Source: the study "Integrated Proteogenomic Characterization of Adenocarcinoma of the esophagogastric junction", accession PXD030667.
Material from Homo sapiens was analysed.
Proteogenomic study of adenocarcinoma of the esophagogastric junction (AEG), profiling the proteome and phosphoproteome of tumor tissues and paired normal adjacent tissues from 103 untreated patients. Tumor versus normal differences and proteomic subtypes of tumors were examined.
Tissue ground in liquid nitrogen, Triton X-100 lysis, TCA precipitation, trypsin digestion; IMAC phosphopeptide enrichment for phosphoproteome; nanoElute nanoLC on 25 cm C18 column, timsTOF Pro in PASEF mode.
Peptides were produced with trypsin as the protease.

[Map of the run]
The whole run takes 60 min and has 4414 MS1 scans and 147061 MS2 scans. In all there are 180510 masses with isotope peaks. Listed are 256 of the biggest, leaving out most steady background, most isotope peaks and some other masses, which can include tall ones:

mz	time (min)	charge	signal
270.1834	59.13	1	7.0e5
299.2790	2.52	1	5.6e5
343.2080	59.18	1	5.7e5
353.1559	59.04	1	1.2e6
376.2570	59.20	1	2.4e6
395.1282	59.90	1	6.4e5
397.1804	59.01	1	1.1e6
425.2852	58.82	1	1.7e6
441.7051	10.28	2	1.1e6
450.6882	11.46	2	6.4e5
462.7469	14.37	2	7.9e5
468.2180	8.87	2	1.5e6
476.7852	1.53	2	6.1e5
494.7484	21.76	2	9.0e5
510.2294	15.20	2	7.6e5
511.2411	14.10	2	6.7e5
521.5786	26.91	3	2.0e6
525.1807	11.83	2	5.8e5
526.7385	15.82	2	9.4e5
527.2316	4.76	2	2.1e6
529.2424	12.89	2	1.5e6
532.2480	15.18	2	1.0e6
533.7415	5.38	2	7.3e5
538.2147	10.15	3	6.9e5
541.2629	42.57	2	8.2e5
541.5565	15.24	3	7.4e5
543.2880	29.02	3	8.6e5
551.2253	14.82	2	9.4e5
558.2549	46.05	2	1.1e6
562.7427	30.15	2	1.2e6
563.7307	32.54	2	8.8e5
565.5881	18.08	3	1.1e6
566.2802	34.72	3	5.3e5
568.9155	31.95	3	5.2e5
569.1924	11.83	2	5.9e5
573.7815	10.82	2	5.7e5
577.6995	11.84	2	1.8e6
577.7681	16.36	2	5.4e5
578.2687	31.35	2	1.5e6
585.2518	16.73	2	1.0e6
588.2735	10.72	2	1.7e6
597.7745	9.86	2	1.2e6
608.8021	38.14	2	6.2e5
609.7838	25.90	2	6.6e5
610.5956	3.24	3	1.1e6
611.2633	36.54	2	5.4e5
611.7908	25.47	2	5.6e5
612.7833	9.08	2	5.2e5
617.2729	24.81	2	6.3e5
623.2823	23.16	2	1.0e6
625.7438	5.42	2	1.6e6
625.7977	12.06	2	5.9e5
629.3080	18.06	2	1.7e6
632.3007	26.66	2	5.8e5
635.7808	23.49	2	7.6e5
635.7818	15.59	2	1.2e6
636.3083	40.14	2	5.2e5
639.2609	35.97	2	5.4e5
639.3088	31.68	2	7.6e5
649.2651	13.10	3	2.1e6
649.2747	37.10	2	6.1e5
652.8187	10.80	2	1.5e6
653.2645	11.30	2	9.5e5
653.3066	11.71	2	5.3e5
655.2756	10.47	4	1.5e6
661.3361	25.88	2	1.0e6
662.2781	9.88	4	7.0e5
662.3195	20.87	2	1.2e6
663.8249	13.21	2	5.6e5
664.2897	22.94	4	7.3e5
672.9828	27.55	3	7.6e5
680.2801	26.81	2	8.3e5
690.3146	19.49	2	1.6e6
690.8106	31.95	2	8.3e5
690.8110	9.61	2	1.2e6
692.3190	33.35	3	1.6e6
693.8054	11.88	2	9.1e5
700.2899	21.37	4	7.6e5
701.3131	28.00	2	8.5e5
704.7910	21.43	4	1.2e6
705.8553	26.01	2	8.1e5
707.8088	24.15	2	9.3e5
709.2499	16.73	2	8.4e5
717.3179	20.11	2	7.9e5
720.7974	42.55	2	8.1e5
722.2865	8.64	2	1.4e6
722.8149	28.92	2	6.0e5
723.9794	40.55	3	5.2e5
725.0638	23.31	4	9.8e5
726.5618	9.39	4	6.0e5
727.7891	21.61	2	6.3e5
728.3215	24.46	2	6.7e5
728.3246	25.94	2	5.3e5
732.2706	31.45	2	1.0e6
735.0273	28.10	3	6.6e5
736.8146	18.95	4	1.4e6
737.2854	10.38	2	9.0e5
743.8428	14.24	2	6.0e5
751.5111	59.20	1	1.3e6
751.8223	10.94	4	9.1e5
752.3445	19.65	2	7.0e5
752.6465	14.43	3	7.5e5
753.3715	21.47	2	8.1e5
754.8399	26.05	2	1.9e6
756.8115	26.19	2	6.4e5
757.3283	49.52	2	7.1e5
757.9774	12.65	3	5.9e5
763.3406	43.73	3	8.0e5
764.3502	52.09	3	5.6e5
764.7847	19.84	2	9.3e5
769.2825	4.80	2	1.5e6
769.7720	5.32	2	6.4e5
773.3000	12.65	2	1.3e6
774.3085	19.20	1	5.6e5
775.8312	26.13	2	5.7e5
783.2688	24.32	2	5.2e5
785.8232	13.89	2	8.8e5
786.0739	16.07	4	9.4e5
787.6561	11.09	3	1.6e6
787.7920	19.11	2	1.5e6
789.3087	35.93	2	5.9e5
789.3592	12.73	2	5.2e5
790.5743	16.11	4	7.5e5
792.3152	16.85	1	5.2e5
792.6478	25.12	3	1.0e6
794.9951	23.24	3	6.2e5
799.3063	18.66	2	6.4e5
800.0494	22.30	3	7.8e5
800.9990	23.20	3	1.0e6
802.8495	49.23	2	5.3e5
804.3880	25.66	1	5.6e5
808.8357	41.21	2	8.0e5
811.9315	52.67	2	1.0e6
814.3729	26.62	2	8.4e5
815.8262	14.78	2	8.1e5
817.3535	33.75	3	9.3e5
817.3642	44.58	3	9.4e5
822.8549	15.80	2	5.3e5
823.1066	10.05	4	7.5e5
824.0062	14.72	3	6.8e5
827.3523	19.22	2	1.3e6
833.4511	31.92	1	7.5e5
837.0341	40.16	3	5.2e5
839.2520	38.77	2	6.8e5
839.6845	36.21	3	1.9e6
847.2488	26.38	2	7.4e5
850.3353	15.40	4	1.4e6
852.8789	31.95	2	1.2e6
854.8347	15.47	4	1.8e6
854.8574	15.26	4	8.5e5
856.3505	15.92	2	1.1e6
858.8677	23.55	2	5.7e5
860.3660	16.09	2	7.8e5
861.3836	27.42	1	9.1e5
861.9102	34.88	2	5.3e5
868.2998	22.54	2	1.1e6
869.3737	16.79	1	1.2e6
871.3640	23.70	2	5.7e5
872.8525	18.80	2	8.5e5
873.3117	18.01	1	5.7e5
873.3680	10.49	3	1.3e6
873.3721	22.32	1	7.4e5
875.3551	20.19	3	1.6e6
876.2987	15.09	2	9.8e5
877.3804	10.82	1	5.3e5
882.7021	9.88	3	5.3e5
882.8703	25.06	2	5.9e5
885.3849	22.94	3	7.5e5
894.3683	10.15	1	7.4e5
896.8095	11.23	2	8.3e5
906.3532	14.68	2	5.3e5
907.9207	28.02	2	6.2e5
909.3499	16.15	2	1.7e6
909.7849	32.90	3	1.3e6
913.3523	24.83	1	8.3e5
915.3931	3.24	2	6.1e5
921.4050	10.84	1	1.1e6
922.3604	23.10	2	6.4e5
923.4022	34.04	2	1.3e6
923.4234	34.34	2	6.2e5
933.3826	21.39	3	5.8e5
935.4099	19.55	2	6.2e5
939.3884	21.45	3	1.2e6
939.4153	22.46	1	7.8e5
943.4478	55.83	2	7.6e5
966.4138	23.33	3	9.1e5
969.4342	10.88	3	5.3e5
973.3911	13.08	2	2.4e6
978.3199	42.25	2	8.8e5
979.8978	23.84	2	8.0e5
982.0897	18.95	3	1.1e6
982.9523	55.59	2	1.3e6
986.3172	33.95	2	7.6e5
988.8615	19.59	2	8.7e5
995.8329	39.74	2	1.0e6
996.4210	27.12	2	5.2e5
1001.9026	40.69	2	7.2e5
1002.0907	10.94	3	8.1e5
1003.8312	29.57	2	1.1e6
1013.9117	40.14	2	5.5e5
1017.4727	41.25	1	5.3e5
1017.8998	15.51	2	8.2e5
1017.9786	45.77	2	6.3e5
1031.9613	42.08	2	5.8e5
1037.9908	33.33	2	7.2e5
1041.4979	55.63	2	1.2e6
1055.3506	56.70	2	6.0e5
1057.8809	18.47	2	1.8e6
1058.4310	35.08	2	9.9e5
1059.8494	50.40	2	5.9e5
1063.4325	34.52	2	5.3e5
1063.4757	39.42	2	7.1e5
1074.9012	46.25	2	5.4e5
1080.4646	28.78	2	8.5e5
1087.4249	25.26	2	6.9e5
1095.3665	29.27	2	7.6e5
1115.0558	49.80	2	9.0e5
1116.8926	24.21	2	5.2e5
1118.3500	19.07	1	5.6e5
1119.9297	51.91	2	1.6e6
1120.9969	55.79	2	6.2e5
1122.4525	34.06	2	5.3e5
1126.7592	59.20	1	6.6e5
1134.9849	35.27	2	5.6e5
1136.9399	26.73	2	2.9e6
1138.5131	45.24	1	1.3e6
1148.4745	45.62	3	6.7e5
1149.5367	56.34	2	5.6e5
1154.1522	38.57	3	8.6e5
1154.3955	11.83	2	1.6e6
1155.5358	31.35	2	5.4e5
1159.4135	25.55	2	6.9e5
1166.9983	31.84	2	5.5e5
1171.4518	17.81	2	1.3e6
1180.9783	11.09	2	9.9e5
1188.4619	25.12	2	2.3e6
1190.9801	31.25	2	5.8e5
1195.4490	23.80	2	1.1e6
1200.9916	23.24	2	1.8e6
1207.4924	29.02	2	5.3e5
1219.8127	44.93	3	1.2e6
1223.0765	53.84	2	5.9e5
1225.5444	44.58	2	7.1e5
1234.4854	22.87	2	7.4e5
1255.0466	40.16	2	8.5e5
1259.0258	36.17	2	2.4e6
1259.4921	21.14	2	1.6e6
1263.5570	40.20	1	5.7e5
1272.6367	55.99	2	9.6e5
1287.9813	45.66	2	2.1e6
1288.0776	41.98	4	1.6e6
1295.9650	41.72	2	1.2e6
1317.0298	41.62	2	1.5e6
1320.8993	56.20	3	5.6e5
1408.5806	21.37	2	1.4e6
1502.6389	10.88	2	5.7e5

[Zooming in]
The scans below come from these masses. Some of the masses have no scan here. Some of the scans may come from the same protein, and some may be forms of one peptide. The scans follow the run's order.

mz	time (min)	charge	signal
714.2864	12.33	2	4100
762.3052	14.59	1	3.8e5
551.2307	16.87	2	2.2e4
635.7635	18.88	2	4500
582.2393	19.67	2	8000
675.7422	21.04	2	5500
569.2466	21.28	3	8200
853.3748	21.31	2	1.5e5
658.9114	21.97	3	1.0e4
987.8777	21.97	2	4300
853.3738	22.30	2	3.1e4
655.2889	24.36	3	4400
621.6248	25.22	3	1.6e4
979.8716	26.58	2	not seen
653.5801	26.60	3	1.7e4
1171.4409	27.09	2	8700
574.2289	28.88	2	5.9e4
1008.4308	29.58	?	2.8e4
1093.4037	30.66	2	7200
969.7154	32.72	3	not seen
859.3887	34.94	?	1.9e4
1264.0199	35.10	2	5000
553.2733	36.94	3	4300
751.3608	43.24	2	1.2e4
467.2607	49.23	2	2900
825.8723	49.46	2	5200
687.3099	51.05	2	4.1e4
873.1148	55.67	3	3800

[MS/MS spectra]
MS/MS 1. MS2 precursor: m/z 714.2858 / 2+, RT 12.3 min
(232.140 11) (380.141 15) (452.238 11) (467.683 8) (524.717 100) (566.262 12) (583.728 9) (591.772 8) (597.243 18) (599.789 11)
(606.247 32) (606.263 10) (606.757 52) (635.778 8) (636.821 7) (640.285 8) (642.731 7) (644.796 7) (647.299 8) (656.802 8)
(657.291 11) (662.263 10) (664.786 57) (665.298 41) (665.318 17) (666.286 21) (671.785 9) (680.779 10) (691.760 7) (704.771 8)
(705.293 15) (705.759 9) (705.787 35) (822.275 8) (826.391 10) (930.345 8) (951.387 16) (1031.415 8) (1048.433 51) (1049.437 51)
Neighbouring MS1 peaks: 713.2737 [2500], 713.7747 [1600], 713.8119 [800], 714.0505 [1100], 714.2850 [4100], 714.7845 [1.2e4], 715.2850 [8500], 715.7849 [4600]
Proposed sequence: SEYPTY[Phospho]HTHGR - low, 45%; SEYPTYHT[Phospho]HGR - very low, 10%; anything else - low, 45%
Protein: Mucin-1 (MUC1, P15941), if the peptide is right
Fragment matches, assuming the first: 232.140 -> y2; 951.387 -> y7; 1048.433 -> y8; 524.717 -> y8++; 606.247 -> y9++; 380.141 -> b3; 452.238 -> y4-H2O; 467.683 -> y7-NH3++; 1031.415 -> y8-NH3; 597.243 -> y9-H2O++; 662.263 -> y10-NH3++; 665.298 -> parent-H3PO4++; 705.293 -> parent-H2O++; 705.787 -> parent-NH3++; 1049.437 -> y8 iso1

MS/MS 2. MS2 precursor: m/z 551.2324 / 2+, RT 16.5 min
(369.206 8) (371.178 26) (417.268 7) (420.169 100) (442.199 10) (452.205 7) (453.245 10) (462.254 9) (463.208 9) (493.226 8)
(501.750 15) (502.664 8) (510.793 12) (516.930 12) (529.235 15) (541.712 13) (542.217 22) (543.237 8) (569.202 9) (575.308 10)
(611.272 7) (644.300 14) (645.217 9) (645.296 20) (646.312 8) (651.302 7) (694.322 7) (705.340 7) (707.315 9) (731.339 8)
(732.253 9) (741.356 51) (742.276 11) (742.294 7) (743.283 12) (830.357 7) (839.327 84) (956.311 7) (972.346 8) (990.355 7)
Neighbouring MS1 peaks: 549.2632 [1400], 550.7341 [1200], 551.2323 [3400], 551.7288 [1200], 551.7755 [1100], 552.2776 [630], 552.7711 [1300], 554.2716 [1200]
Proposed sequence: YVPPSS[Phospho]TDR - very low, 35%; YVPPS[Phospho]STDR - very low, 30%; YVPPSST[Phospho]DR - very low, 25%
Protein: Mucin-1 (MUC1, P15941)
Fragment matches, assuming the first: 645.217 -> y5; 742.276 -> y6; 839.327 -> y7; 420.169 -> y7++; 644.300 -> y6-H3PO4; 741.356 -> y7-H3PO4; 371.178 -> y7-H3PO4++

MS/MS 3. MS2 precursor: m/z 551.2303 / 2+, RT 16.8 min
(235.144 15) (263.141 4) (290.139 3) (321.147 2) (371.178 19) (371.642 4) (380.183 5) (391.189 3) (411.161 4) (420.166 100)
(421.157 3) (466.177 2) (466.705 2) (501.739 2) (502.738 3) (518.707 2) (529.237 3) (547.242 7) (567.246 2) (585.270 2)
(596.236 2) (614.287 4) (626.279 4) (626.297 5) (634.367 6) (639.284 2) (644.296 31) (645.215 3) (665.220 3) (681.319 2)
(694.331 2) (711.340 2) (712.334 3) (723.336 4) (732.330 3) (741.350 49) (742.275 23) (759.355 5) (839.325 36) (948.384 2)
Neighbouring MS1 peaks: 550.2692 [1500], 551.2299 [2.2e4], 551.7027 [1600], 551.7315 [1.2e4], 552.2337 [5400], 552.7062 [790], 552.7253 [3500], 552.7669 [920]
Proposed sequence: YVPPS[Phospho]STDR - low, 50%; YVPPSS[Phospho]TDR - low, 45%
Protein: Mucin-1 (MUC1, P15941)
Fragment matches, assuming the first: 391.189 -> y3; 645.215 -> y5; 742.275 -> y6; 371.642 -> y6++; 839.325 -> y7; 420.166 -> y7++; 263.141 -> b2; 547.242 -> y5-H3PO4; 644.296 -> y6-H3PO4; 741.350 -> y7-H3PO4; 371.178 -> y7-H3PO4++; 411.161 -> y7-H2O++; 235.144 -> a2

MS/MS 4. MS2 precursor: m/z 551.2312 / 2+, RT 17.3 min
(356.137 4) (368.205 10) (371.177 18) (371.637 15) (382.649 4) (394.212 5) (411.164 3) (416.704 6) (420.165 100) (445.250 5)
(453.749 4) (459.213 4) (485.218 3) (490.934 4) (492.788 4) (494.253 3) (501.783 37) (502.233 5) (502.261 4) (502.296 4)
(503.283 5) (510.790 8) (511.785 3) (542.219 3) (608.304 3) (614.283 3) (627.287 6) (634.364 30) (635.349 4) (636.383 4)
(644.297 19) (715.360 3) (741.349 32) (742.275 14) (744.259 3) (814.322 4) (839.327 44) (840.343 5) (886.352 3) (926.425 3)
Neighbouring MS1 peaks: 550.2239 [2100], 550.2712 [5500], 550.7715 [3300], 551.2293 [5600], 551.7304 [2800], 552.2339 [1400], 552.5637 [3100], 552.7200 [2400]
Proposed sequence: YVPPSS[Phospho]TDR - very low, 35%; YVPPS[Phospho]STDR - very low, 25%; YVPPSST[Phospho]DR - very low, 25%; anything else - very low, 15%
Protein: Mucin-1 (MUC1, P15941)
Fragment matches, assuming the first: 742.275 -> y6; 371.637 -> y6++; 839.327 -> y7; 420.165 -> y7++; 644.297 -> y6-H3PO4; 741.349 -> y7-H3PO4; 371.177 -> y7-H3PO4++; 411.164 -> y7-H2O++; 542.219 -> parent-H2O++

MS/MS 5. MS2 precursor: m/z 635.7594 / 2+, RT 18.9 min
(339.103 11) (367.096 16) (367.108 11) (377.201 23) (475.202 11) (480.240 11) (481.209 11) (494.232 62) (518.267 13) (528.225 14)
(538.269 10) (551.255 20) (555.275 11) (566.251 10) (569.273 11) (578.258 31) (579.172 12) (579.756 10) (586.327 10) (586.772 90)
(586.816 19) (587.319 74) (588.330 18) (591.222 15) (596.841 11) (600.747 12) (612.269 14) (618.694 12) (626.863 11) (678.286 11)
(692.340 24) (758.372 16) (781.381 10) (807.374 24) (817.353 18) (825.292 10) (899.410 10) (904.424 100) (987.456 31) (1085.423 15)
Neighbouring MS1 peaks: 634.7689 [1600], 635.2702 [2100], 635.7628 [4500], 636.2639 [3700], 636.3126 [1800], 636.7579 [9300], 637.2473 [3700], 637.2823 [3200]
Proposed sequence: ANT[Phospho]PDSDITEK - very high, 99%
Protein: SWI/SNF-related matrix-associated actin-dependent regulator of chromatin subfamily A containing DEAD/H box 1 (SMARCAD1, Q9H4L7)
Fragment matches: 377.201 -> y3; 692.340 -> y6; 807.374 -> y7; 904.424 -> y8; 1085.423 -> y9; 367.096 -> b3; 579.172 -> b5; 987.456 -> y9-H3PO4; 494.232 -> y9-H3PO4++; 551.255 -> y10-H3PO4++; 481.209 -> b5-H3PO4; 339.103 -> a3; 586.772 -> parent-H3PO4++; 528.225 -> internal-PDSDI

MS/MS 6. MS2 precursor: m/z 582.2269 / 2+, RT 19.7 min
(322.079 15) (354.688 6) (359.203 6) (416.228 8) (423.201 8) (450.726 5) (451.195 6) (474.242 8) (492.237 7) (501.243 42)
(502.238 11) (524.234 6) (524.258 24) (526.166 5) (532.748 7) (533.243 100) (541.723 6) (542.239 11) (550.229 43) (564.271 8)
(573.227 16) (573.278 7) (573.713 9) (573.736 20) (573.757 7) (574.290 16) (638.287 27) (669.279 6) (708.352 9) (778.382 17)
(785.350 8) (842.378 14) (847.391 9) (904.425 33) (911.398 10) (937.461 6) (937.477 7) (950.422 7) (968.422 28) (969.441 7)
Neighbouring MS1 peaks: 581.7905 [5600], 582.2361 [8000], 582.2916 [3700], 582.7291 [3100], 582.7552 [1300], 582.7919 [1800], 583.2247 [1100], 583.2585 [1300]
Proposed sequence: PGS[Phospho]GFTNTM[Oxidation]R - very high, 99%
Protein: Pyruvate kinase PKM (PKM, P14618)
Fragment matches: 423.201 -> y3; 638.287 -> y5; 785.350 -> y6; 842.378 -> y7; 322.079 -> b3; 526.166 -> b5; 359.203 -> y3-CH4SO; 574.290 -> y5-CH4SO; 778.382 -> y7-CH4SO; 911.398 -> y8-H3PO4; 968.422 -> y9-H3PO4; 533.243 -> parent-H3PO4++; 550.229 -> parent-CH4SO++; 573.227 -> parent-H2O++; 573.713 -> parent-NH3++

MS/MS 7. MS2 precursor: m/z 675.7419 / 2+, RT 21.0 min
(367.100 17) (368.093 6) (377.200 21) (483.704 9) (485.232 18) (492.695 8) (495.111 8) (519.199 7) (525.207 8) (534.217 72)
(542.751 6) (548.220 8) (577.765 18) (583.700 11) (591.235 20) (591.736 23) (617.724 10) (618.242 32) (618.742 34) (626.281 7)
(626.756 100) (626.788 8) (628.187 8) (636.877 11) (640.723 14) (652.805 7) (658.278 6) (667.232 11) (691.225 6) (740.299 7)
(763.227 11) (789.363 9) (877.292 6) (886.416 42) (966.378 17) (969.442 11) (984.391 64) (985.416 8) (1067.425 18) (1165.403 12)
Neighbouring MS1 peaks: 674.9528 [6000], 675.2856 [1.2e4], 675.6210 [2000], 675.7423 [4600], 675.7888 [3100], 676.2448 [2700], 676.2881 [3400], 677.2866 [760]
Relative to scan 5, the neutral mass is about 79.96 Da heavier. The peaks in common include that scan's b3 and y3. Shifted by that mass: that scan's y8 to 984.391, y9 to 1165.403.
Proposed sequence: ANT[Phospho]PDS[Phospho]DITEK - very high, 98%
Protein: SWI/SNF-related matrix-associated actin-dependent regulator of chromatin subfamily A containing DEAD/H box 1 (SMARCAD1, Q9H4L7)
Fragment matches: 377.200 -> y3; 984.391 -> y8; 492.695 -> y8++; 1165.403 -> y9; 367.100 -> b3; 789.363 -> y7-H3PO4; 886.416 -> y8-H3PO4; 966.378 -> y8-H2O; 1067.425 -> y9-H3PO4; 534.217 -> y9-H3PO4++; 591.235 -> y10-H3PO4++; 763.227 -> b7-H3PO4; 626.756 -> parent-H3PO4++; 667.232 -> parent-NH3++; 495.111 -> internal-PDS[Phospho]D; 591.736 -> y10-H3PO4++ iso1

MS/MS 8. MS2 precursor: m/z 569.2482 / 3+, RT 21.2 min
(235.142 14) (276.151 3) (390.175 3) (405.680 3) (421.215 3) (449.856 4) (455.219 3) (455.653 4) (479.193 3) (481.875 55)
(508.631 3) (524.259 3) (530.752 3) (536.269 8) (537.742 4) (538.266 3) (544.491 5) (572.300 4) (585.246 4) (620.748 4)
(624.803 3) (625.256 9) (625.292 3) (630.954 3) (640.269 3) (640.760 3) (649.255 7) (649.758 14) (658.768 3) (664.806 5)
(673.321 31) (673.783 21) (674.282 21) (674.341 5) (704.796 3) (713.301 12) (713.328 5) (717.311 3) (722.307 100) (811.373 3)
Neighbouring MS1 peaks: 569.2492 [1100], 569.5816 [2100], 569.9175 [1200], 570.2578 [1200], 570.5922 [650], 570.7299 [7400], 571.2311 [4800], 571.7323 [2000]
Proposed sequence: YVPPSSTDRS[Phospho]PYEK - low, 60%; YVPPSS[Phospho]TDRSPYEK - very low, 10%; YVPPS[Phospho]STDRSPYEK - very low, 10%; anything else - very low, 20%
Protein: Mucin-1 (MUC1, P15941)
Fragment matches, assuming the first: 276.151 -> y2; 536.269 -> y4; 625.256 -> y10++; 673.783 -> y11++; 722.307 -> y12++; 481.875 -> y12+++; 673.321 -> y12-H3PO4++; 713.301 -> y12-H2O++; 235.142 -> a2; 585.246 -> internal-PPSSTD; 674.282 -> y11++ iso1

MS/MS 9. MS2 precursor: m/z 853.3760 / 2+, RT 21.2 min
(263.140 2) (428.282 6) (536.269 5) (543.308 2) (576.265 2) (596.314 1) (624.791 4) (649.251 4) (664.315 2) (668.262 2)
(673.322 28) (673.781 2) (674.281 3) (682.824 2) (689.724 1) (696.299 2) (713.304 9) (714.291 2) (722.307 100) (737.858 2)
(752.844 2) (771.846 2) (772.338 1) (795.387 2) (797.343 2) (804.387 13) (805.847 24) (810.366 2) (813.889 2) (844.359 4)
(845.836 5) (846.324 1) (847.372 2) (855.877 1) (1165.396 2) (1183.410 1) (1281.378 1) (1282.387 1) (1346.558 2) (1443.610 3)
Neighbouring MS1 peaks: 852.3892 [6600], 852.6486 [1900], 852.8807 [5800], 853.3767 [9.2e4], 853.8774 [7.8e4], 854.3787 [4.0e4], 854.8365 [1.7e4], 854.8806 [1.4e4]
Proposed sequence: YVPPSSTDRS[Phospho]PYEK - moderate, 75%; YVPPS[Phospho]STDRSPYEK - very low, 5%; anything else - very low, 20%
Protein: Mucin-1 (MUC1, P15941)
Fragment matches, assuming the first: 536.269 -> y4; 1346.558 -> y11; 673.781 -> y11++; 1443.610 -> y12; 722.307 -> y12++; 771.846 -> y13++; 263.140 -> b2; 847.372 -> b8; 576.265 -> y10-H3PO4++; 624.791 -> y11-H3PO4++; 673.322 -> y12-H3PO4++; 713.304 -> y12-H2O++; 804.387 -> parent-H3PO4++; 844.359 -> parent-H2O++

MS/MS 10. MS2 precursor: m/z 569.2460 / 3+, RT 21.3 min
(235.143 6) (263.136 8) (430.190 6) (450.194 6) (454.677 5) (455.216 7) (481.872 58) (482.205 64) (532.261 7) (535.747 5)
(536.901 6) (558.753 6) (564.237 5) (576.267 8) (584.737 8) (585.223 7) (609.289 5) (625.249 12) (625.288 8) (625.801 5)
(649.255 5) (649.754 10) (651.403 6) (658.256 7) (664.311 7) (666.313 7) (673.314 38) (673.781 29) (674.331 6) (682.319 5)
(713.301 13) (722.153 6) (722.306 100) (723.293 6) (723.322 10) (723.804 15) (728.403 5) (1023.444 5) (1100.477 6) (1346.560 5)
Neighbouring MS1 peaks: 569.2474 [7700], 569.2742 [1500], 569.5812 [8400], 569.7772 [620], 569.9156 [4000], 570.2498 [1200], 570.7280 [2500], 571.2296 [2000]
Proposed sequence: YVPPSSTDRS[Phospho]PYEK - moderate, 75%; YVPPSS[Phospho]TDRSPYEK - very low, 5%; anything else - very low, 20%
Protein: Mucin-1 (MUC1, P15941)
Fragment matches, assuming the first: 430.190 -> y6++; 625.249 -> y10++; 1346.560 -> y11; 673.781 -> y11++; 722.306 -> y12++; 481.872 -> y12+++; 263.136 -> b2; 576.267 -> y10-H3PO4++; 673.314 -> y12-H3PO4++; 713.301 -> y12-H2O++; 235.143 -> a2; 482.205 -> y12+++ iso1

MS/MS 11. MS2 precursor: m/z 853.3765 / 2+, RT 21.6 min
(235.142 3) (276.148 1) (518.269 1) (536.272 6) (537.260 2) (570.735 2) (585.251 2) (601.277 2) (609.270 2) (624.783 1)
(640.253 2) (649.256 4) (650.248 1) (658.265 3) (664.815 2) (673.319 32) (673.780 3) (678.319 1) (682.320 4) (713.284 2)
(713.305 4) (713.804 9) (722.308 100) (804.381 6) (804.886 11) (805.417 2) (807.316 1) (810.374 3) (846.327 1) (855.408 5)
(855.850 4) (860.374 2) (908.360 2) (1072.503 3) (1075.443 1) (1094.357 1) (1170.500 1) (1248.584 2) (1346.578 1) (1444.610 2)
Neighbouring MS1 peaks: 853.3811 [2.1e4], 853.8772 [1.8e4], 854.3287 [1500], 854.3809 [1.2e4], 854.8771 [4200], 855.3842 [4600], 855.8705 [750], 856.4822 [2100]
Proposed sequence: YVPPSSTDRS[Phospho]PYEK - moderate, 80%; YVPPSST[Phospho]DRSPYEK - very low, 5%
Protein: Mucin-1 (MUC1, P15941)
Fragment matches, assuming the first: 536.272 -> y4; 1075.443 -> y8; 1346.578 -> y11; 673.780 -> y11++; 722.308 -> y12++; 1170.500 -> b10; 518.269 -> y4-H2O; 1248.584 -> y11-H3PO4; 673.319 -> y12-H3PO4++; 713.305 -> y12-H2O++; 713.804 -> y12-NH3++; 1072.503 -> b10-H3PO4; 235.142 -> a2; 804.381 -> parent-H3PO4++; 585.251 -> internal-PPSSTD; 804.886 -> parent-H3PO4++ iso1

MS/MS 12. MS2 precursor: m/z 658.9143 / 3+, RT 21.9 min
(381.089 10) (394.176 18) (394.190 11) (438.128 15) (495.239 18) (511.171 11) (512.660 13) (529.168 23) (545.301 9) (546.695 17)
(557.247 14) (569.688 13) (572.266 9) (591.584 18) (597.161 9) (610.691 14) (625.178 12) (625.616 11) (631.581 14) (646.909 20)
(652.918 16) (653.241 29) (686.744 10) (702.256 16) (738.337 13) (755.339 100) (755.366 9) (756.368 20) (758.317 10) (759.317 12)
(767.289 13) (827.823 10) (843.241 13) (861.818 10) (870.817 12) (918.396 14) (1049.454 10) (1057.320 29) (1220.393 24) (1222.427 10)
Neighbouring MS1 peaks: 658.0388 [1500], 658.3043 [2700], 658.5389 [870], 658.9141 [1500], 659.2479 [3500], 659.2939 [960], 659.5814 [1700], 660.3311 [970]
Proposed sequence: DTY[Phospho]HPM[Oxidation]SEYPTYHTH - low, 55%; DT[Phospho]YHPM[Oxidation]SEYPTYHTH - very low, 10%; anything else - very low, 35%
Protein: Mucin-1 (MUC1, P15941), if the peptide is right
Fragment matches, assuming the first: 394.190 -> y3; 557.247 -> y4; 755.339 -> y6; 918.396 -> y7; 758.317 -> y12++; 597.161 -> b4; 1057.320 -> b8; 529.168 -> b8++; 1220.393 -> b9; 610.691 -> b9++; 870.817 -> y13-H2O++; 652.918 -> parent-H2O+++; 653.241 -> parent-NH3+++; 625.178 -> internal-Y[Phospho]HPM[Oxidation]

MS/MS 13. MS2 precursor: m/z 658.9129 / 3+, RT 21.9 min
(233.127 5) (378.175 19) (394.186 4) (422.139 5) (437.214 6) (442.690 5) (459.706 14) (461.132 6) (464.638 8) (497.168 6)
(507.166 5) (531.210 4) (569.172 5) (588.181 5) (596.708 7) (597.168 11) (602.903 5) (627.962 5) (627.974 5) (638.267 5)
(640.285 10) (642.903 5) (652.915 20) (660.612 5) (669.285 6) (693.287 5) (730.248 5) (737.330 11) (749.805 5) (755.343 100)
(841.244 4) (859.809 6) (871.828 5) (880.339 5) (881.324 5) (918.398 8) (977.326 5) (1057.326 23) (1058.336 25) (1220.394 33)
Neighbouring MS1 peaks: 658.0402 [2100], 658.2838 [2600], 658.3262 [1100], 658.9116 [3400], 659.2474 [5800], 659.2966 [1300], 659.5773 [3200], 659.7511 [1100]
Proposed sequence: DTY[Phospho]HPM[Oxidation]SEYPTYHTH - moderate, 80%; DT[Phospho]YHPM[Oxidation]SEYPTYHTH - very low, 10%
Protein: Mucin-1 (MUC1, P15941)
Fragment matches, assuming the first: 394.186 -> y3; 755.343 -> y6; 378.175 -> y6++; 918.398 -> y7; 459.706 -> y7++; 597.168 -> b4; 1057.326 -> b8; 1220.394 -> b9; 859.809 -> b13++; 640.285 -> y5-H2O; 737.330 -> y6-H2O; 569.172 -> a4; 652.915 -> parent-H2O+++; 1058.336 -> b8 iso1

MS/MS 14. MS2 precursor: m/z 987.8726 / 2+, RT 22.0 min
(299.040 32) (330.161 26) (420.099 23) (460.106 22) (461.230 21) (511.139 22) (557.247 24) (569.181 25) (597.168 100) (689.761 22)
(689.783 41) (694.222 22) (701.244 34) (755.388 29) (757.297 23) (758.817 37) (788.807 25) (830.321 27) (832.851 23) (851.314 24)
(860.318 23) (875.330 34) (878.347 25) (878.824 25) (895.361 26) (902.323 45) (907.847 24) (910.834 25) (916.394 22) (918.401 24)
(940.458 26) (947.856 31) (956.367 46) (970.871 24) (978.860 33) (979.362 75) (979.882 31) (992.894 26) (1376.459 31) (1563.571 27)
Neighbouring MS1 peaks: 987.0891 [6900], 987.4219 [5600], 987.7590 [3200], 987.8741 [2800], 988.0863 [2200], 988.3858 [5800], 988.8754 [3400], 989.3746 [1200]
Proposed sequence: DTY[Phospho]HPM[Oxidation]SEYPTYHTH - very low, 30%; DT[Phospho]YHPM[Oxidation]SEYPTYHTH - very low, 15%; anything else - low, 55%
Protein: Mucin-1 (MUC1, P15941), if the peptide is right
Fragment matches, assuming the first: 557.247 -> y4; 918.401 -> y7; 689.783 -> y11++; 460.106 -> b3; 597.168 -> b4; 694.222 -> b5; 1563.571 -> b12-H2O; 978.860 -> parent-H2O++; 979.362 -> parent-NH3++

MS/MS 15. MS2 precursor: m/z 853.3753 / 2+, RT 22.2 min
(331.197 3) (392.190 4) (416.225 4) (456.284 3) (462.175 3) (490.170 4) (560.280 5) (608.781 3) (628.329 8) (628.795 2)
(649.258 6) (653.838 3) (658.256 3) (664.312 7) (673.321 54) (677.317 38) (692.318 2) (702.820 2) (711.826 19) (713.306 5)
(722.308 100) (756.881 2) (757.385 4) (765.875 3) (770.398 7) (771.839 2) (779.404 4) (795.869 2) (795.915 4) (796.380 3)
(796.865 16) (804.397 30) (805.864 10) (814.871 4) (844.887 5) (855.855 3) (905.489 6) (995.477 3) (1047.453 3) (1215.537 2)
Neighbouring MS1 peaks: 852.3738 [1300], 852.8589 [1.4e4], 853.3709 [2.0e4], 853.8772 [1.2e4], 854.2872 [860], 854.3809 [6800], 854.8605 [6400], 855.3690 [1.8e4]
Proposed sequence: YVPPSS[Phospho]TDRSPYEK - low, 45%; YVPPS[Phospho]STDRSPYEK - low, 40%; anything else - very low, 15%
Protein: Mucin-1 (MUC1, P15941)
Fragment matches, assuming the first: 779.404 -> y6; 995.477 -> y8; 722.308 -> y12++; 771.839 -> y13++; 673.321 -> y12-H3PO4++; 713.306 -> y12-H2O++; 804.397 -> parent-H3PO4++

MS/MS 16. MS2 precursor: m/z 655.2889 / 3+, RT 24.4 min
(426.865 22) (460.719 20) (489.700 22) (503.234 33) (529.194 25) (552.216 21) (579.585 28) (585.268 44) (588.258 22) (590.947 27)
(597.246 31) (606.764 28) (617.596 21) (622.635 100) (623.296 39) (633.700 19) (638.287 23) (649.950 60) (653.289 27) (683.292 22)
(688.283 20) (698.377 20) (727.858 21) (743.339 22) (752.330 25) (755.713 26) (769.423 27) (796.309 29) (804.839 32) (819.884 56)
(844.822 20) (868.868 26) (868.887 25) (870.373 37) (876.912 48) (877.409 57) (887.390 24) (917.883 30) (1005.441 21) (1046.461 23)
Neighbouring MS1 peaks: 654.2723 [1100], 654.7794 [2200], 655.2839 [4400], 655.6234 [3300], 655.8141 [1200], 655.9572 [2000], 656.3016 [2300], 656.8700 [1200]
Proposed sequence: LNFSHGT[Phospho]HEYHAETIK - moderate, 65%; LNFS[Phospho]HGTHEYHAETIK - very low, 25%
Protein: Pyruvate kinase PKM (PKM, P14618)
Fragment matches, assuming the first: 698.377 -> y6; 683.292 -> y11++; 868.868 -> y14++; 579.585 -> y14+++; 617.596 -> y15+++; 552.216 -> b9++; 819.884 -> y14-H3PO4++; 876.912 -> y15-H3PO4++; 1005.441 -> b9-H3PO4; 503.234 -> b9-H3PO4++; 653.289 -> b11-H3PO4++; 622.635 -> parent-H3PO4+++; 877.409 -> y15-H3PO4++ iso1

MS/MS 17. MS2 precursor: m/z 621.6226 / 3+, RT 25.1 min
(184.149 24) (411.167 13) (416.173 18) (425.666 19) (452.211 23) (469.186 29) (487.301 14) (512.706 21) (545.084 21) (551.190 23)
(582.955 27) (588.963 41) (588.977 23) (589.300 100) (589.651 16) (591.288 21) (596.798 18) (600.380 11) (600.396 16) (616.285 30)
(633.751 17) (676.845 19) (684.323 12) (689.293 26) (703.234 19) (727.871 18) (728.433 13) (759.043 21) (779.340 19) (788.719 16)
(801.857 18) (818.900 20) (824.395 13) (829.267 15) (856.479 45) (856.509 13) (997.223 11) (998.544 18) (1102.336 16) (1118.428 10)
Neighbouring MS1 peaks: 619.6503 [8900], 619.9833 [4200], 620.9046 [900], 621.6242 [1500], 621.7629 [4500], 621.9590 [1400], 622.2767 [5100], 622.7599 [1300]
Proposed sequence: KNS[Phospho]TGSGHSAQELPTIR - very low, 35%; KNSTGSGHS[Phospho]AQELPTIR - very low, 30%; KNST[Phospho]GSGHSAQELPTIR - very low, 15%; KNSTGS[Phospho]GHSAQELPTIR - very low, 10%
Protein: Unconventional prefoldin RPB5 interactor 1 (URI1, O94763)
Fragment matches, assuming the first: 728.433 -> y6; 856.479 -> y7; 676.845 -> y13++; 689.293 -> b13++; 801.857 -> y15-H2O++; 818.900 -> y16-H3PO4++; 551.190 -> b5-NH3; 1118.428 -> b11-NH3; 779.340 -> b15-H2O++; 588.977 -> parent-H3PO4+++

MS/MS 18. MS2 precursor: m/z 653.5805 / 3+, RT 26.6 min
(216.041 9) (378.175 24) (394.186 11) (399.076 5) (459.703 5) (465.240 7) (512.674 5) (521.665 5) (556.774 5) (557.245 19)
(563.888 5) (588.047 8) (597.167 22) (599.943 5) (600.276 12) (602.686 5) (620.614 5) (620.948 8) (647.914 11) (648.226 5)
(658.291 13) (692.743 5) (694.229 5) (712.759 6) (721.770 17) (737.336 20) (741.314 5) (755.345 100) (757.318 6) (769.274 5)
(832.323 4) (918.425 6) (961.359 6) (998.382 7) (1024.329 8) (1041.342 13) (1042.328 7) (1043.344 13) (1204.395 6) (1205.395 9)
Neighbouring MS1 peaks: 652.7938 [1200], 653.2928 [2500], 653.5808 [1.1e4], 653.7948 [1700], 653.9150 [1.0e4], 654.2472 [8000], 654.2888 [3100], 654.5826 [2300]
Proposed sequence: DTYHPMS[Phospho]EYPTYHTH - moderate, 70%; DTY[Phospho]HPMSEYPTYHTH - very low, 20%
Protein: Mucin-1 (MUC1, P15941)
Fragment matches, assuming the first: 394.186 -> y3; 557.245 -> y4; 658.291 -> y5; 755.345 -> y6; 378.175 -> y6++; 918.425 -> y7; 459.703 -> y7++; 721.770 -> y11++; 1041.342 -> b8; 1204.395 -> b9; 737.336 -> y6-H2O; 712.759 -> y11-H2O++; 741.314 -> y12-H3PO4++; 692.743 -> b11-H2O++; 647.914 -> parent-NH3+++; 600.276 -> internal-PTYHT

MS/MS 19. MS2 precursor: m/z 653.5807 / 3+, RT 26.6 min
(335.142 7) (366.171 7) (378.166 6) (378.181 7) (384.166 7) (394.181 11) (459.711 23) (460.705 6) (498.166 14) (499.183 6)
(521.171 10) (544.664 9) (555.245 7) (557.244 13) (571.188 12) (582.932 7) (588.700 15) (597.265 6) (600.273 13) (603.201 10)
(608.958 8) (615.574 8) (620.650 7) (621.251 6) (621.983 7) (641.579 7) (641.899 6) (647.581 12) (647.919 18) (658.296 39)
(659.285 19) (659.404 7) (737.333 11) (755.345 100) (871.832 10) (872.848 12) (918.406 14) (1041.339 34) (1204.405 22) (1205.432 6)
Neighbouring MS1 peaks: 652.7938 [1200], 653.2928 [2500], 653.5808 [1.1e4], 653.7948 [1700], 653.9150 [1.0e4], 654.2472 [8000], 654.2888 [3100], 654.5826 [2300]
Proposed sequence: DTYHPMS[Phospho]EYPTYHTH - very low, 35%; DTY[Phospho]HPMSEYPTYHTH - very low, 35%; DT[Phospho]YHPMSEYPTYHTH - very low, 15%
Protein: Mucin-1 (MUC1, P15941)
Fragment matches, assuming the first: 394.181 -> y3; 557.244 -> y4; 658.296 -> y5; 755.345 -> y6; 378.181 -> y6++; 918.406 -> y7; 459.711 -> y7++; 871.832 -> y13++; 1041.339 -> b8; 521.171 -> b8++; 1204.405 -> b9; 737.333 -> y6-H2O; 647.581 -> parent-H2O+++; 647.919 -> parent-NH3+++; 600.273 -> internal-PTYHT

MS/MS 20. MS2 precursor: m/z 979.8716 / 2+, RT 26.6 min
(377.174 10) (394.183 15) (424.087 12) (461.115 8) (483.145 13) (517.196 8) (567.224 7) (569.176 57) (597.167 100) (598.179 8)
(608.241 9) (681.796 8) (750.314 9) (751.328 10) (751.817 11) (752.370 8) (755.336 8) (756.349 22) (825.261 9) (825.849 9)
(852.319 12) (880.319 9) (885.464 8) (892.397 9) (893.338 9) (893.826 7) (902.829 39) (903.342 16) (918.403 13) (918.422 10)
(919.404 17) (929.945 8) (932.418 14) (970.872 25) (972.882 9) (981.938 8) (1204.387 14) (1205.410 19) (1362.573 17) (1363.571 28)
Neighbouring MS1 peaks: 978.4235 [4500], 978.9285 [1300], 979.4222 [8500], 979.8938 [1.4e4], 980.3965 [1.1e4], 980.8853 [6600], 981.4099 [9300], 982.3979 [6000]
Proposed sequence: DTY[Phospho]HPMSEYPTYHTH - low, 55%; DT[Phospho]YHPMSEYPTYHTH - very low, 25%; anything else - very low, 20%
Protein: Mucin-1 (MUC1, P15941)
Fragment matches, assuming the first: 394.183 -> y3; 755.336 -> y6; 918.403 -> y7; 1362.573 -> y11; 681.796 -> y11++; 750.314 -> y12++; 597.167 -> b4; 825.261 -> b6; 1204.387 -> b9; 893.338 -> b14-H2O++; 569.176 -> a4; 970.872 -> parent-H2O++; 1363.571 -> y11 iso1

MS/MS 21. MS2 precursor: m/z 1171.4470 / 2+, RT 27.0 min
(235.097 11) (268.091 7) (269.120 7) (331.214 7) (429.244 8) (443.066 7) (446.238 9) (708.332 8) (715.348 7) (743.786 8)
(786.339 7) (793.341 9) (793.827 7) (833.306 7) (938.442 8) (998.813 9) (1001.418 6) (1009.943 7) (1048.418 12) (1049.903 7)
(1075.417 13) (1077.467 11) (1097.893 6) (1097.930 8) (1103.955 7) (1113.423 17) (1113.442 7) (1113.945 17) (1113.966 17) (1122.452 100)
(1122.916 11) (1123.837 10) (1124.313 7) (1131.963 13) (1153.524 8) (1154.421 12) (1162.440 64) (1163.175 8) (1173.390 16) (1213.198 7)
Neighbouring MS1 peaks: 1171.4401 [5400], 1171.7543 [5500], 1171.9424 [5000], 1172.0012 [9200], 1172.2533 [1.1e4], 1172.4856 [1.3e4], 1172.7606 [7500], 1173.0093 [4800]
Proposed sequence: ENSVC[Carbamidomethyl]S[Phospho]DTSESSAAEFDDRR - low, 60%; ENS[Phospho]VC[Carbamidomethyl]SDTSESSAAEFDDRR - very low, 25%; anything else - very low, 15%
Protein: Unconventional prefoldin RPB5 interactor 1 (URI1, O94763)
Fragment matches, assuming the first: 331.214 -> y2; 708.332 -> y5; 1153.524 -> y10; 793.341 -> y14++; 1049.903 -> y18++; 1097.930 -> y19-H2O++; 1122.452 -> parent-H3PO4++; 1162.440 -> parent-H2O++; 443.066 -> internal-C[Carbamidomethyl]S[Phospho]D

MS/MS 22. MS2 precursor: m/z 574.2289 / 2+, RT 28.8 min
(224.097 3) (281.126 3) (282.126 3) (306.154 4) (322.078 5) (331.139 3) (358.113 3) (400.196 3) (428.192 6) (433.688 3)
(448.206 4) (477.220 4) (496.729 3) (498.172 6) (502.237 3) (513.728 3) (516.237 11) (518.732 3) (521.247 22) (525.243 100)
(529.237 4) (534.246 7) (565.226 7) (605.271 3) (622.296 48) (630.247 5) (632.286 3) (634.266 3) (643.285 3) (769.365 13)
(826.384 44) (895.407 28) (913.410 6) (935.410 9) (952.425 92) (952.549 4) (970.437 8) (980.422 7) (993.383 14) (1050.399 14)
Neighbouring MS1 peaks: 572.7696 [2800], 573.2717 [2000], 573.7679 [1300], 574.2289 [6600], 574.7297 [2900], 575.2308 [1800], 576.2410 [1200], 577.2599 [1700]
Relative to scan 6, the neutral mass is about 16.00 Da lighter. Recurring here: scan 6's b3. Moved by the same mass: scan 6's y5 to 622.296, y6 to 769.365, y7 to 826.384.
Proposed sequence: PGS[Phospho]GFTNTMR - very high, 99%
Protein: Pyruvate kinase PKM (PKM, P14618)
Fragment matches: 306.154 -> y2; 521.247 -> y4; 622.296 -> y5; 769.365 -> y6; 826.384 -> y7; 993.383 -> y8; 1050.399 -> y9; 322.078 -> b3; 605.271 -> y5-NH3; 895.407 -> y8-H3PO4; 448.206 -> y8-H3PO4++; 952.425 -> y9-H3PO4; 281.126 -> b4-H3PO4; 428.192 -> b5-H3PO4; 529.237 -> b6-H3PO4; 643.285 -> b7-H3PO4; 525.243 -> parent-H3PO4++; 565.226 -> parent-H2O++

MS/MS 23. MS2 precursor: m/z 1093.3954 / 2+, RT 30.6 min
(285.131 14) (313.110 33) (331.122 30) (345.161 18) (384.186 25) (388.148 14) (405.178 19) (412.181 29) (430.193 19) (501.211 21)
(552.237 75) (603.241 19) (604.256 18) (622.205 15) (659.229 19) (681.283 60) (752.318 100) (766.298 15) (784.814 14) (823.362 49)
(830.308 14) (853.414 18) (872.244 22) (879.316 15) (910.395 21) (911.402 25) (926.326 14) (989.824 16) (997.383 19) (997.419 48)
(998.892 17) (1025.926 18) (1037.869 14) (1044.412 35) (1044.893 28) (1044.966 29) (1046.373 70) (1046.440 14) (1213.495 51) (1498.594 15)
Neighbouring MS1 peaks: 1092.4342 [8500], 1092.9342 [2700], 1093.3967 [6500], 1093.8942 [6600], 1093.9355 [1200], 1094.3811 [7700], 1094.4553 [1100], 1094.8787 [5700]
Proposed sequence: ENSVC[Carbamidomethyl]S[Phospho]DTSESSAAEFDDR - moderate, 80%; ENSVC[Carbamidomethyl]SDT[Phospho]SESSAAEFDDR - very low, 15%
Protein: Unconventional prefoldin RPB5 interactor 1 (URI1, O94763)
Fragment matches, assuming the first: 405.178 -> y3; 552.237 -> y4; 681.283 -> y5; 752.318 -> y6; 823.362 -> y7; 910.395 -> y8; 997.419 -> y9; 1213.495 -> y11; 331.122 -> b3; 430.193 -> b4; 872.244 -> b7; 388.148 -> y3-NH3; 1498.594 -> y14-H3PO4; 313.110 -> b3-H2O; 412.181 -> b4-H2O; 1044.412 -> parent-H3PO4++

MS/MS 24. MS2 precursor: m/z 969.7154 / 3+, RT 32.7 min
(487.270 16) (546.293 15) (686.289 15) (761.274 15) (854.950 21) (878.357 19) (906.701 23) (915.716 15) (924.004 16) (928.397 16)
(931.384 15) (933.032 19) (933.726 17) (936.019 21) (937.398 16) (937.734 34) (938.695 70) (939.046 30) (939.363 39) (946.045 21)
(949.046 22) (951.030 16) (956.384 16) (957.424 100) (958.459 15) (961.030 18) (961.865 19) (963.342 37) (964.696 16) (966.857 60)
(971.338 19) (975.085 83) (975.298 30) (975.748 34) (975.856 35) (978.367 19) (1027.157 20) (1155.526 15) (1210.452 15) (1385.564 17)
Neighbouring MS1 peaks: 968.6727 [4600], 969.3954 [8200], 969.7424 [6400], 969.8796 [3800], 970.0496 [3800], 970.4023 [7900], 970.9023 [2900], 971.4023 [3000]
Proposed sequence: ANT[Phospho]PDSDITEKTEDS[Phospho]SVPETPDNER - very low, 15%; ANT[Phospho]PDSDITEKTEDSS[Phospho]VPETPDNER - very low, 10%; ANTPDSDITEKTEDS[Phospho]S[Phospho]VPETPDNER - very low, 10%; ANTPDS[Phospho]DITEKTEDS[Phospho]SVPETPDNER - very low, 5%; anything else - low, 60%
Protein: SWI/SNF-related matrix-associated actin-dependent regulator of chromatin subfamily A containing DEAD/H box 1 (SMARCAD1, Q9H4L7), if the peptide is right
Fragment matches, assuming the first: 957.424 -> y8; 946.045 -> y24+++; 975.856 -> b17++; 966.857 -> b17-H2O++

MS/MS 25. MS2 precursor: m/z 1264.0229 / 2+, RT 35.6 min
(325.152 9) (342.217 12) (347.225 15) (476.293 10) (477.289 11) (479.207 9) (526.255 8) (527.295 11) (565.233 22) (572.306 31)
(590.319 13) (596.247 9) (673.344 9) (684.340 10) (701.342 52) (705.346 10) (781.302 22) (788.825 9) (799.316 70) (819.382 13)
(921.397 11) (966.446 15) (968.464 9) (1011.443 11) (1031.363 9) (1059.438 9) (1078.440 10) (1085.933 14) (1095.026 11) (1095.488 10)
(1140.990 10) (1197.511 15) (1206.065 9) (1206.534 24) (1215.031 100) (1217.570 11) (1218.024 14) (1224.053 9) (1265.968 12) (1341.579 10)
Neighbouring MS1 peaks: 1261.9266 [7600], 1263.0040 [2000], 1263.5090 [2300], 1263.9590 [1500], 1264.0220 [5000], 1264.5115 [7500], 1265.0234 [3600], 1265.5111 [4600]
Proposed sequence: KLSSSS[Phospho]EPYEEDEFNDDQSIK - very low, 35%; KLS[Phospho]SSSEPYEEDEFNDDQSIK - very low, 25%; KLSSS[Phospho]SEPYEEDEFNDDQSIK - very low, 15%; KLSS[Phospho]SSEPYEEDEFNDDQSIK - very low, 15%
Protein: SWI/SNF-related matrix-associated actin-dependent regulator of chromatin subfamily A containing DEAD/H box 1 (SMARCAD1, Q9H4L7)
Fragment matches, assuming the first: 347.225 -> y3; 590.319 -> y5; 705.346 -> y6; 819.382 -> y7; 966.446 -> y8; 1095.488 -> y9; 799.316 -> b7; 1059.438 -> b9; 781.302 -> b13++; 572.306 -> b6-H3PO4; 701.342 -> b7-H3PO4; 1215.031 -> parent-H3PO4++

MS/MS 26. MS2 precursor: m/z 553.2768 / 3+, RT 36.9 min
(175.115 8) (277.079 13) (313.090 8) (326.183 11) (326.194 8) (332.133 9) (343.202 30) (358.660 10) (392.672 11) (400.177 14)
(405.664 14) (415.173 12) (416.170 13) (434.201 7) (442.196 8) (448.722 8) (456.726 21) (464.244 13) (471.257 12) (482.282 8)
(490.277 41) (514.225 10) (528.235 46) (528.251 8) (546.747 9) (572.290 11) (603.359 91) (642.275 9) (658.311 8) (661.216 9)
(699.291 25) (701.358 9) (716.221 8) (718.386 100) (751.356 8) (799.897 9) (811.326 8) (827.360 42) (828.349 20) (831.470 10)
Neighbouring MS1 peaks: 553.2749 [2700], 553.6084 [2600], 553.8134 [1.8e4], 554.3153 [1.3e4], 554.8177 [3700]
Proposed sequence: RKNY[Phospho]GQLDIFPAR - very high, 99%
Protein: Mucin-1 (MUC1, P15941)
Fragment matches: 490.277 -> y4; 603.359 -> y5; 718.386 -> y6; 831.470 -> y7; 751.356 -> y12++; 642.275 -> b4; 699.291 -> b5; 827.360 -> b6; 528.235 -> b8++; 658.311 -> b10++; 326.183 -> y3-NH3; 701.358 -> y6-NH3; 405.664 -> b6-NH3++

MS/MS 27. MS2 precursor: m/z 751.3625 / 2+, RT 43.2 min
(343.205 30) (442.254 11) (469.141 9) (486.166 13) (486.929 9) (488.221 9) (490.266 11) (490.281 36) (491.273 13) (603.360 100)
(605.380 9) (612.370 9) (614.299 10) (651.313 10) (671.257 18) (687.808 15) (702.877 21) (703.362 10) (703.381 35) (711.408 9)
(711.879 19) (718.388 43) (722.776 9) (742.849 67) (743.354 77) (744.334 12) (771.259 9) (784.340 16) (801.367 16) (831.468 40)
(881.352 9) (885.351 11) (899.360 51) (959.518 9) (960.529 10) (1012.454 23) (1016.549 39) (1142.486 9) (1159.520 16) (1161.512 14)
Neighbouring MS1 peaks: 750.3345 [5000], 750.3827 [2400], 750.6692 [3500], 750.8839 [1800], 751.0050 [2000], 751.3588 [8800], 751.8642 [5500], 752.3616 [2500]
Relative to scan 26, the neutral mass is about 156.10 Da lighter. The peaks in common include scan 26's y4, y5, y6 and y7. Shifted by that mass: that scan's b4 to 486.166 (b3 here), b6 to 671.257 (b5 here).
Proposed sequence: KNY[Phospho]GQLDIFPAR - very high, 99%
Protein: Mucin-1 (MUC1, P15941)
Fragment matches: 343.205 -> y3; 490.281 -> y4; 603.360 -> y5; 718.388 -> y6; 831.468 -> y7; 959.518 -> y8; 1016.549 -> y9; 486.166 -> b3; 671.257 -> b5; 784.340 -> b6; 899.360 -> b7; 1012.454 -> b8; 1159.520 -> b9; 469.141 -> b3-NH3; 881.352 -> b7-H2O; 1142.486 -> b9-NH3; 742.849 -> parent-NH3++; 743.354 -> parent-NH3++ iso1; 960.529 -> y8 iso1

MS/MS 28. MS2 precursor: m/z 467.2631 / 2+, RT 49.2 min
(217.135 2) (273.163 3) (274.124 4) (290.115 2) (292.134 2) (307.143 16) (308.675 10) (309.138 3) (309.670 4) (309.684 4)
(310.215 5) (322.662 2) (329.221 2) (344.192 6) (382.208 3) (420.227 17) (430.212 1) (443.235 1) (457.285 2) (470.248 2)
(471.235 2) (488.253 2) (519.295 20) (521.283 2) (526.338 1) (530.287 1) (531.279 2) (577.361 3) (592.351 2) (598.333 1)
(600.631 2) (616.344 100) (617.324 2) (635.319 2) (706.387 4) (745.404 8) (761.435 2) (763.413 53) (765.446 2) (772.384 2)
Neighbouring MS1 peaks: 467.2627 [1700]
Proposed sequence: GIFPVLC[Carbamidomethyl]K - high, 95%
Protein: Pyruvate kinase PKM (PKM, P14618)
Fragment matches: 307.143 -> y2; 420.227 -> y3; 519.295 -> y4; 616.344 -> y5; 308.675 -> y5++; 763.413 -> y6; 382.208 -> y6++; 290.115 -> y2-NH3

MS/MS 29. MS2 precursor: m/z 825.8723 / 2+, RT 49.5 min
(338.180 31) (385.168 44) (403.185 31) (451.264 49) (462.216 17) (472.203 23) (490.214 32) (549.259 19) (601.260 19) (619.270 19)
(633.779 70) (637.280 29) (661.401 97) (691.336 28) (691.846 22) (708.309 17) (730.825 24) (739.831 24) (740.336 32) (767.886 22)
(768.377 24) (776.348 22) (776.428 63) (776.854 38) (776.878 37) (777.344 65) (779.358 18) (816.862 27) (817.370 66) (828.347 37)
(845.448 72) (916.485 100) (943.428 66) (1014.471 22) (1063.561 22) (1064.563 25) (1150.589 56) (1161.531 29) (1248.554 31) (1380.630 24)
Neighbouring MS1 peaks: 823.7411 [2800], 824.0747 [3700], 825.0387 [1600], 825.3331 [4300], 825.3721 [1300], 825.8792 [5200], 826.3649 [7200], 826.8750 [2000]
Proposed sequence: TATESFAS[Phospho]DPILYR - very high, 99%
Protein: Pyruvate kinase PKM (PKM, P14618)
Fragment matches: 338.180 -> y2; 451.264 -> y3; 661.401 -> y5; 776.428 -> y6; 943.428 -> y7; 1014.471 -> y8; 1161.531 -> y9; 1248.554 -> y10; 739.831 -> y12++; 403.185 -> b4; 490.214 -> b5; 637.280 -> b6; 708.309 -> b7; 845.448 -> y7-H3PO4; 916.485 -> y8-H3PO4; 1063.561 -> y9-H3PO4; 1150.589 -> y10-H3PO4; 730.825 -> y12-H2O++; 385.168 -> b4-H2O; 472.203 -> b5-H2O; 619.270 -> b6-H2O; 777.344 -> b8-H3PO4; 462.216 -> a5; 776.878 -> parent-H3PO4++; 816.862 -> parent-H2O++; 817.370 -> parent-NH3++; 740.336 -> y12++ iso1; 1064.563 -> y9-H3PO4 iso1

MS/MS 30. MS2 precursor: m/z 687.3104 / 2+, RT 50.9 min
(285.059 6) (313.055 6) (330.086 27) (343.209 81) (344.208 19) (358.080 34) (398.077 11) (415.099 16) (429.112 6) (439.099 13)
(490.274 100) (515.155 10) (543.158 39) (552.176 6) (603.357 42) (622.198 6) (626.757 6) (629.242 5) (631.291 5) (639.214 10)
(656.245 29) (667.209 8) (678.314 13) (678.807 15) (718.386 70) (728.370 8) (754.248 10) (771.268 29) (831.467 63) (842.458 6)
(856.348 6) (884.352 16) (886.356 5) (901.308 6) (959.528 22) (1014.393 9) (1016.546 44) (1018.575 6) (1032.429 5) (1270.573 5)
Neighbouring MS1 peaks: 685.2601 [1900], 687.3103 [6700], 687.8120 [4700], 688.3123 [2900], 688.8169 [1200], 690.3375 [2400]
Against scan 27, this peptide measures about 128.10 Da lighter. Recurring here: that scan's y3, y4, y5, y6, y7, y8 and y9. Shifted by that mass: scan 27's b5 to 543.158 (b4 here), b6 to 656.245 (b5 here), b7 to 771.268 (b6 here), b8 to 884.352 (b7 here).
Proposed sequence: NY[Phospho]GQLDIFPAR - high, 95%
Protein: Mucin-1 (MUC1, P15941)
Fragment matches: 343.209 -> y3; 490.274 -> y4; 603.357 -> y5; 718.386 -> y6; 831.467 -> y7; 959.528 -> y8; 1016.546 -> y9; 358.080 -> b2; 415.099 -> b3; 543.158 -> b4; 656.245 -> b5; 771.268 -> b6; 884.352 -> b7; 398.077 -> b3-NH3; 639.214 -> b5-NH3; 754.248 -> b6-NH3; 1014.393 -> b8-NH3; 330.086 -> a2; 678.314 -> parent-H2O++; 678.807 -> parent-NH3++; 429.112 -> internal-Y[Phospho]GQ

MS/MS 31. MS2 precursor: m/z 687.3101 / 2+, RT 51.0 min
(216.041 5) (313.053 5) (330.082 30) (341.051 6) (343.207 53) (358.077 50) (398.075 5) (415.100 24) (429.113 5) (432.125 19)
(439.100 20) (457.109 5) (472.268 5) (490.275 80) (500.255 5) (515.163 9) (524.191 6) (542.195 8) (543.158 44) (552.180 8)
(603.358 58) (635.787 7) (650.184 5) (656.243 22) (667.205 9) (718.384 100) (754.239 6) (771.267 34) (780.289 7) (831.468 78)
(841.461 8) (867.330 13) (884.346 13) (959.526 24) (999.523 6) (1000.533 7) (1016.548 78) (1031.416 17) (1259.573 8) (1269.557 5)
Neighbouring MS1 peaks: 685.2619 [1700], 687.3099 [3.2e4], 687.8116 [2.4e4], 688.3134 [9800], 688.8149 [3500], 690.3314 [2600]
The same precursor as scan 30 and at about the same time. Recurring here: scan 30's b7, y3, y4, y5, y6, y7, y8 and y9.
Proposed sequence: NY[Phospho]GQLDIFPAR - very high, 99%
Protein: Mucin-1 (MUC1, P15941)
Fragment matches: 343.207 -> y3; 490.275 -> y4; 603.358 -> y5; 718.384 -> y6; 831.468 -> y7; 959.526 -> y8; 1016.548 -> y9; 1259.573 -> y10; 358.077 -> b2; 415.100 -> b3; 543.158 -> b4; 656.243 -> b5; 771.267 -> b6; 884.346 -> b7; 1031.416 -> b8; 472.268 -> y4-H2O; 999.523 -> y9-NH3; 341.051 -> b2-NH3; 398.075 -> b3-NH3; 754.239 -> b6-NH3; 867.330 -> b7-NH3; 330.082 -> a2; 515.163 -> a4; 429.113 -> internal-Y[Phospho]GQ; 542.195 -> internal-Y[Phospho]GQL; 216.041 -> Y(ph) immonium; 1000.533 -> y9-NH3 iso1

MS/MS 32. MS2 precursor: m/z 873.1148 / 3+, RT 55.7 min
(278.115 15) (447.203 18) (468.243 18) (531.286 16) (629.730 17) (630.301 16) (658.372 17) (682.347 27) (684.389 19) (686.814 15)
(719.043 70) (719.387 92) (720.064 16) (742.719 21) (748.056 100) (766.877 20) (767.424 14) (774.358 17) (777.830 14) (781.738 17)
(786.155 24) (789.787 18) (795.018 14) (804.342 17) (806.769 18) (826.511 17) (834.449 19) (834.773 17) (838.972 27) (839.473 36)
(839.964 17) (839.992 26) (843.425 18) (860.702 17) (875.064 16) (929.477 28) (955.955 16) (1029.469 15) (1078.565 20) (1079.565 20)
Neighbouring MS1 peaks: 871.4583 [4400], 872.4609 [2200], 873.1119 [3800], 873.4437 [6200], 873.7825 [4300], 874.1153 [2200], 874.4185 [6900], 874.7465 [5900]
Proposed sequence: EFVS[Phospho]PSLTPPPAIAHPALPTIPER - very low, 15%; EFVSPSLT[Phospho]PPPAIAHPALPTIPER - very low, 10%; anything else - moderate, 75%
Protein: Unconventional prefoldin RPB5 interactor 1 (URI1, O94763), if the peptide is right
Fragment matches, assuming the first: 838.972 -> y16++; 748.056 -> y21+++; 684.389 -> y13-H2O++; 843.425 -> b8-H3PO4; 839.473 -> y16++ iso1

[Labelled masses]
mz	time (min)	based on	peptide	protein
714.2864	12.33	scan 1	SEYPTY[Phospho]HTHGR (only a guess)	MUC1, if the peptide is right
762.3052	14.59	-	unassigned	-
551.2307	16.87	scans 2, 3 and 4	YVPPS[Phospho]STDR (site uncertain)	MUC1
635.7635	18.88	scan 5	ANT[Phospho]PDSDITEK	SMARCAD1
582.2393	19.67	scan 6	PGS[Phospho]GFTNTM[Oxidation]R	PKM
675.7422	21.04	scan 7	ANT[Phospho]PDS[Phospho]DITEK	SMARCAD1
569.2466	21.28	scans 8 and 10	YVPPSSTDRS[Phospho]PYEK (site uncertain)	MUC1
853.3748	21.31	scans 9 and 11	YVPPSSTDRS[Phospho]PYEK (site uncertain)	MUC1
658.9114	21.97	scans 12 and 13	DTY[Phospho]HPM[Oxidation]SEYPTYHTH (site uncertain)	MUC1
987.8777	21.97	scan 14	DTY[Phospho]HPM[Oxidation]SEYPTYHTH (only a guess)	MUC1, if the peptide is right
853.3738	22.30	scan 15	YVPPSS[Phospho]TDRSPYEK (site uncertain)	MUC1
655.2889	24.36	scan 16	LNFSHGT[Phospho]HEYHAETIK (site uncertain)	PKM
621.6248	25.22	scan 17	KNS[Phospho]TGSGHSAQELPTIR (site uncertain)	URI1
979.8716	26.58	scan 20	DTY[Phospho]HPMSEYPTYHTH (site uncertain)	MUC1
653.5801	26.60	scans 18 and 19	DTYHPMS[Phospho]EYPTYHTH (site uncertain)	MUC1
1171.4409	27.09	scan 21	ENSVC[Carbamidomethyl]S[Phospho]DTSESSAAEFDDRR (site uncertain)	URI1
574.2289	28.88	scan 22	PGS[Phospho]GFTNTMR	PKM
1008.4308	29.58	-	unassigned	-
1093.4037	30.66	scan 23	ENSVC[Carbamidomethyl]S[Phospho]DTSESSAAEFDDR (site uncertain)	URI1
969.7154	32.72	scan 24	ANT[Phospho]PDSDITEKTEDS[Phospho]SVPETPDNER (only a guess)	SMARCAD1, if the peptide is right
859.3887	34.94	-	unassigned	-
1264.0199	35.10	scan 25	KLSSSS[Phospho]EPYEEDEFNDDQSIK (site uncertain)	SMARCAD1
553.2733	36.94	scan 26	RKNY[Phospho]GQLDIFPAR	MUC1
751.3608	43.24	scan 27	KNY[Phospho]GQLDIFPAR	MUC1
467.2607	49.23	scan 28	GIFPVLC[Carbamidomethyl]K	PKM
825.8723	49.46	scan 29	TATESFAS[Phospho]DPILYR	PKM
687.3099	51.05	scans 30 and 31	NY[Phospho]GQLDIFPAR	MUC1
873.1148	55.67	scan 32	EFVS[Phospho]PSLTPPPAIAHPALPTIPER (only a guess)	URI1, if the peptide is right

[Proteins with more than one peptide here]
- Scans 2, 3, 4, 8, 9, 10, 11, 13, 15, 18, 19, 20, 26, 27, 30 and 31: 6 peptides of Mucin-1 (MUC1, P15941). These scans cover residues 1188-1215 and 1218-1231 of its 1255 residues. Scans 1, 12 and 14 may belong here too.
- Scans 5, 7 and 25: 2 peptides of SWI/SNF-related matrix-associated actin-dependent regulator of chromatin subfamily A containing DEAD/H box 1 (SMARCAD1, Q9H4L7). These scans cover residues 52-62 and 209-229 of its 1026 residues. Scan 24 may belong here too.
- Scans 6, 16, 22, 28 and 29: 4 peptides of Pyruvate kinase PKM (PKM, P14618). These scans cover residues 74-89, 93-106, 468-475 and 517-526 of its 531 residues.
- Scans 17, 21 and 23: 3 peptides of Unconventional prefoldin RPB5 interactor 1 (URI1, O94763). These scans cover residues 370-386 and 416-435 of its 535 residues. Scan 32 may belong here too.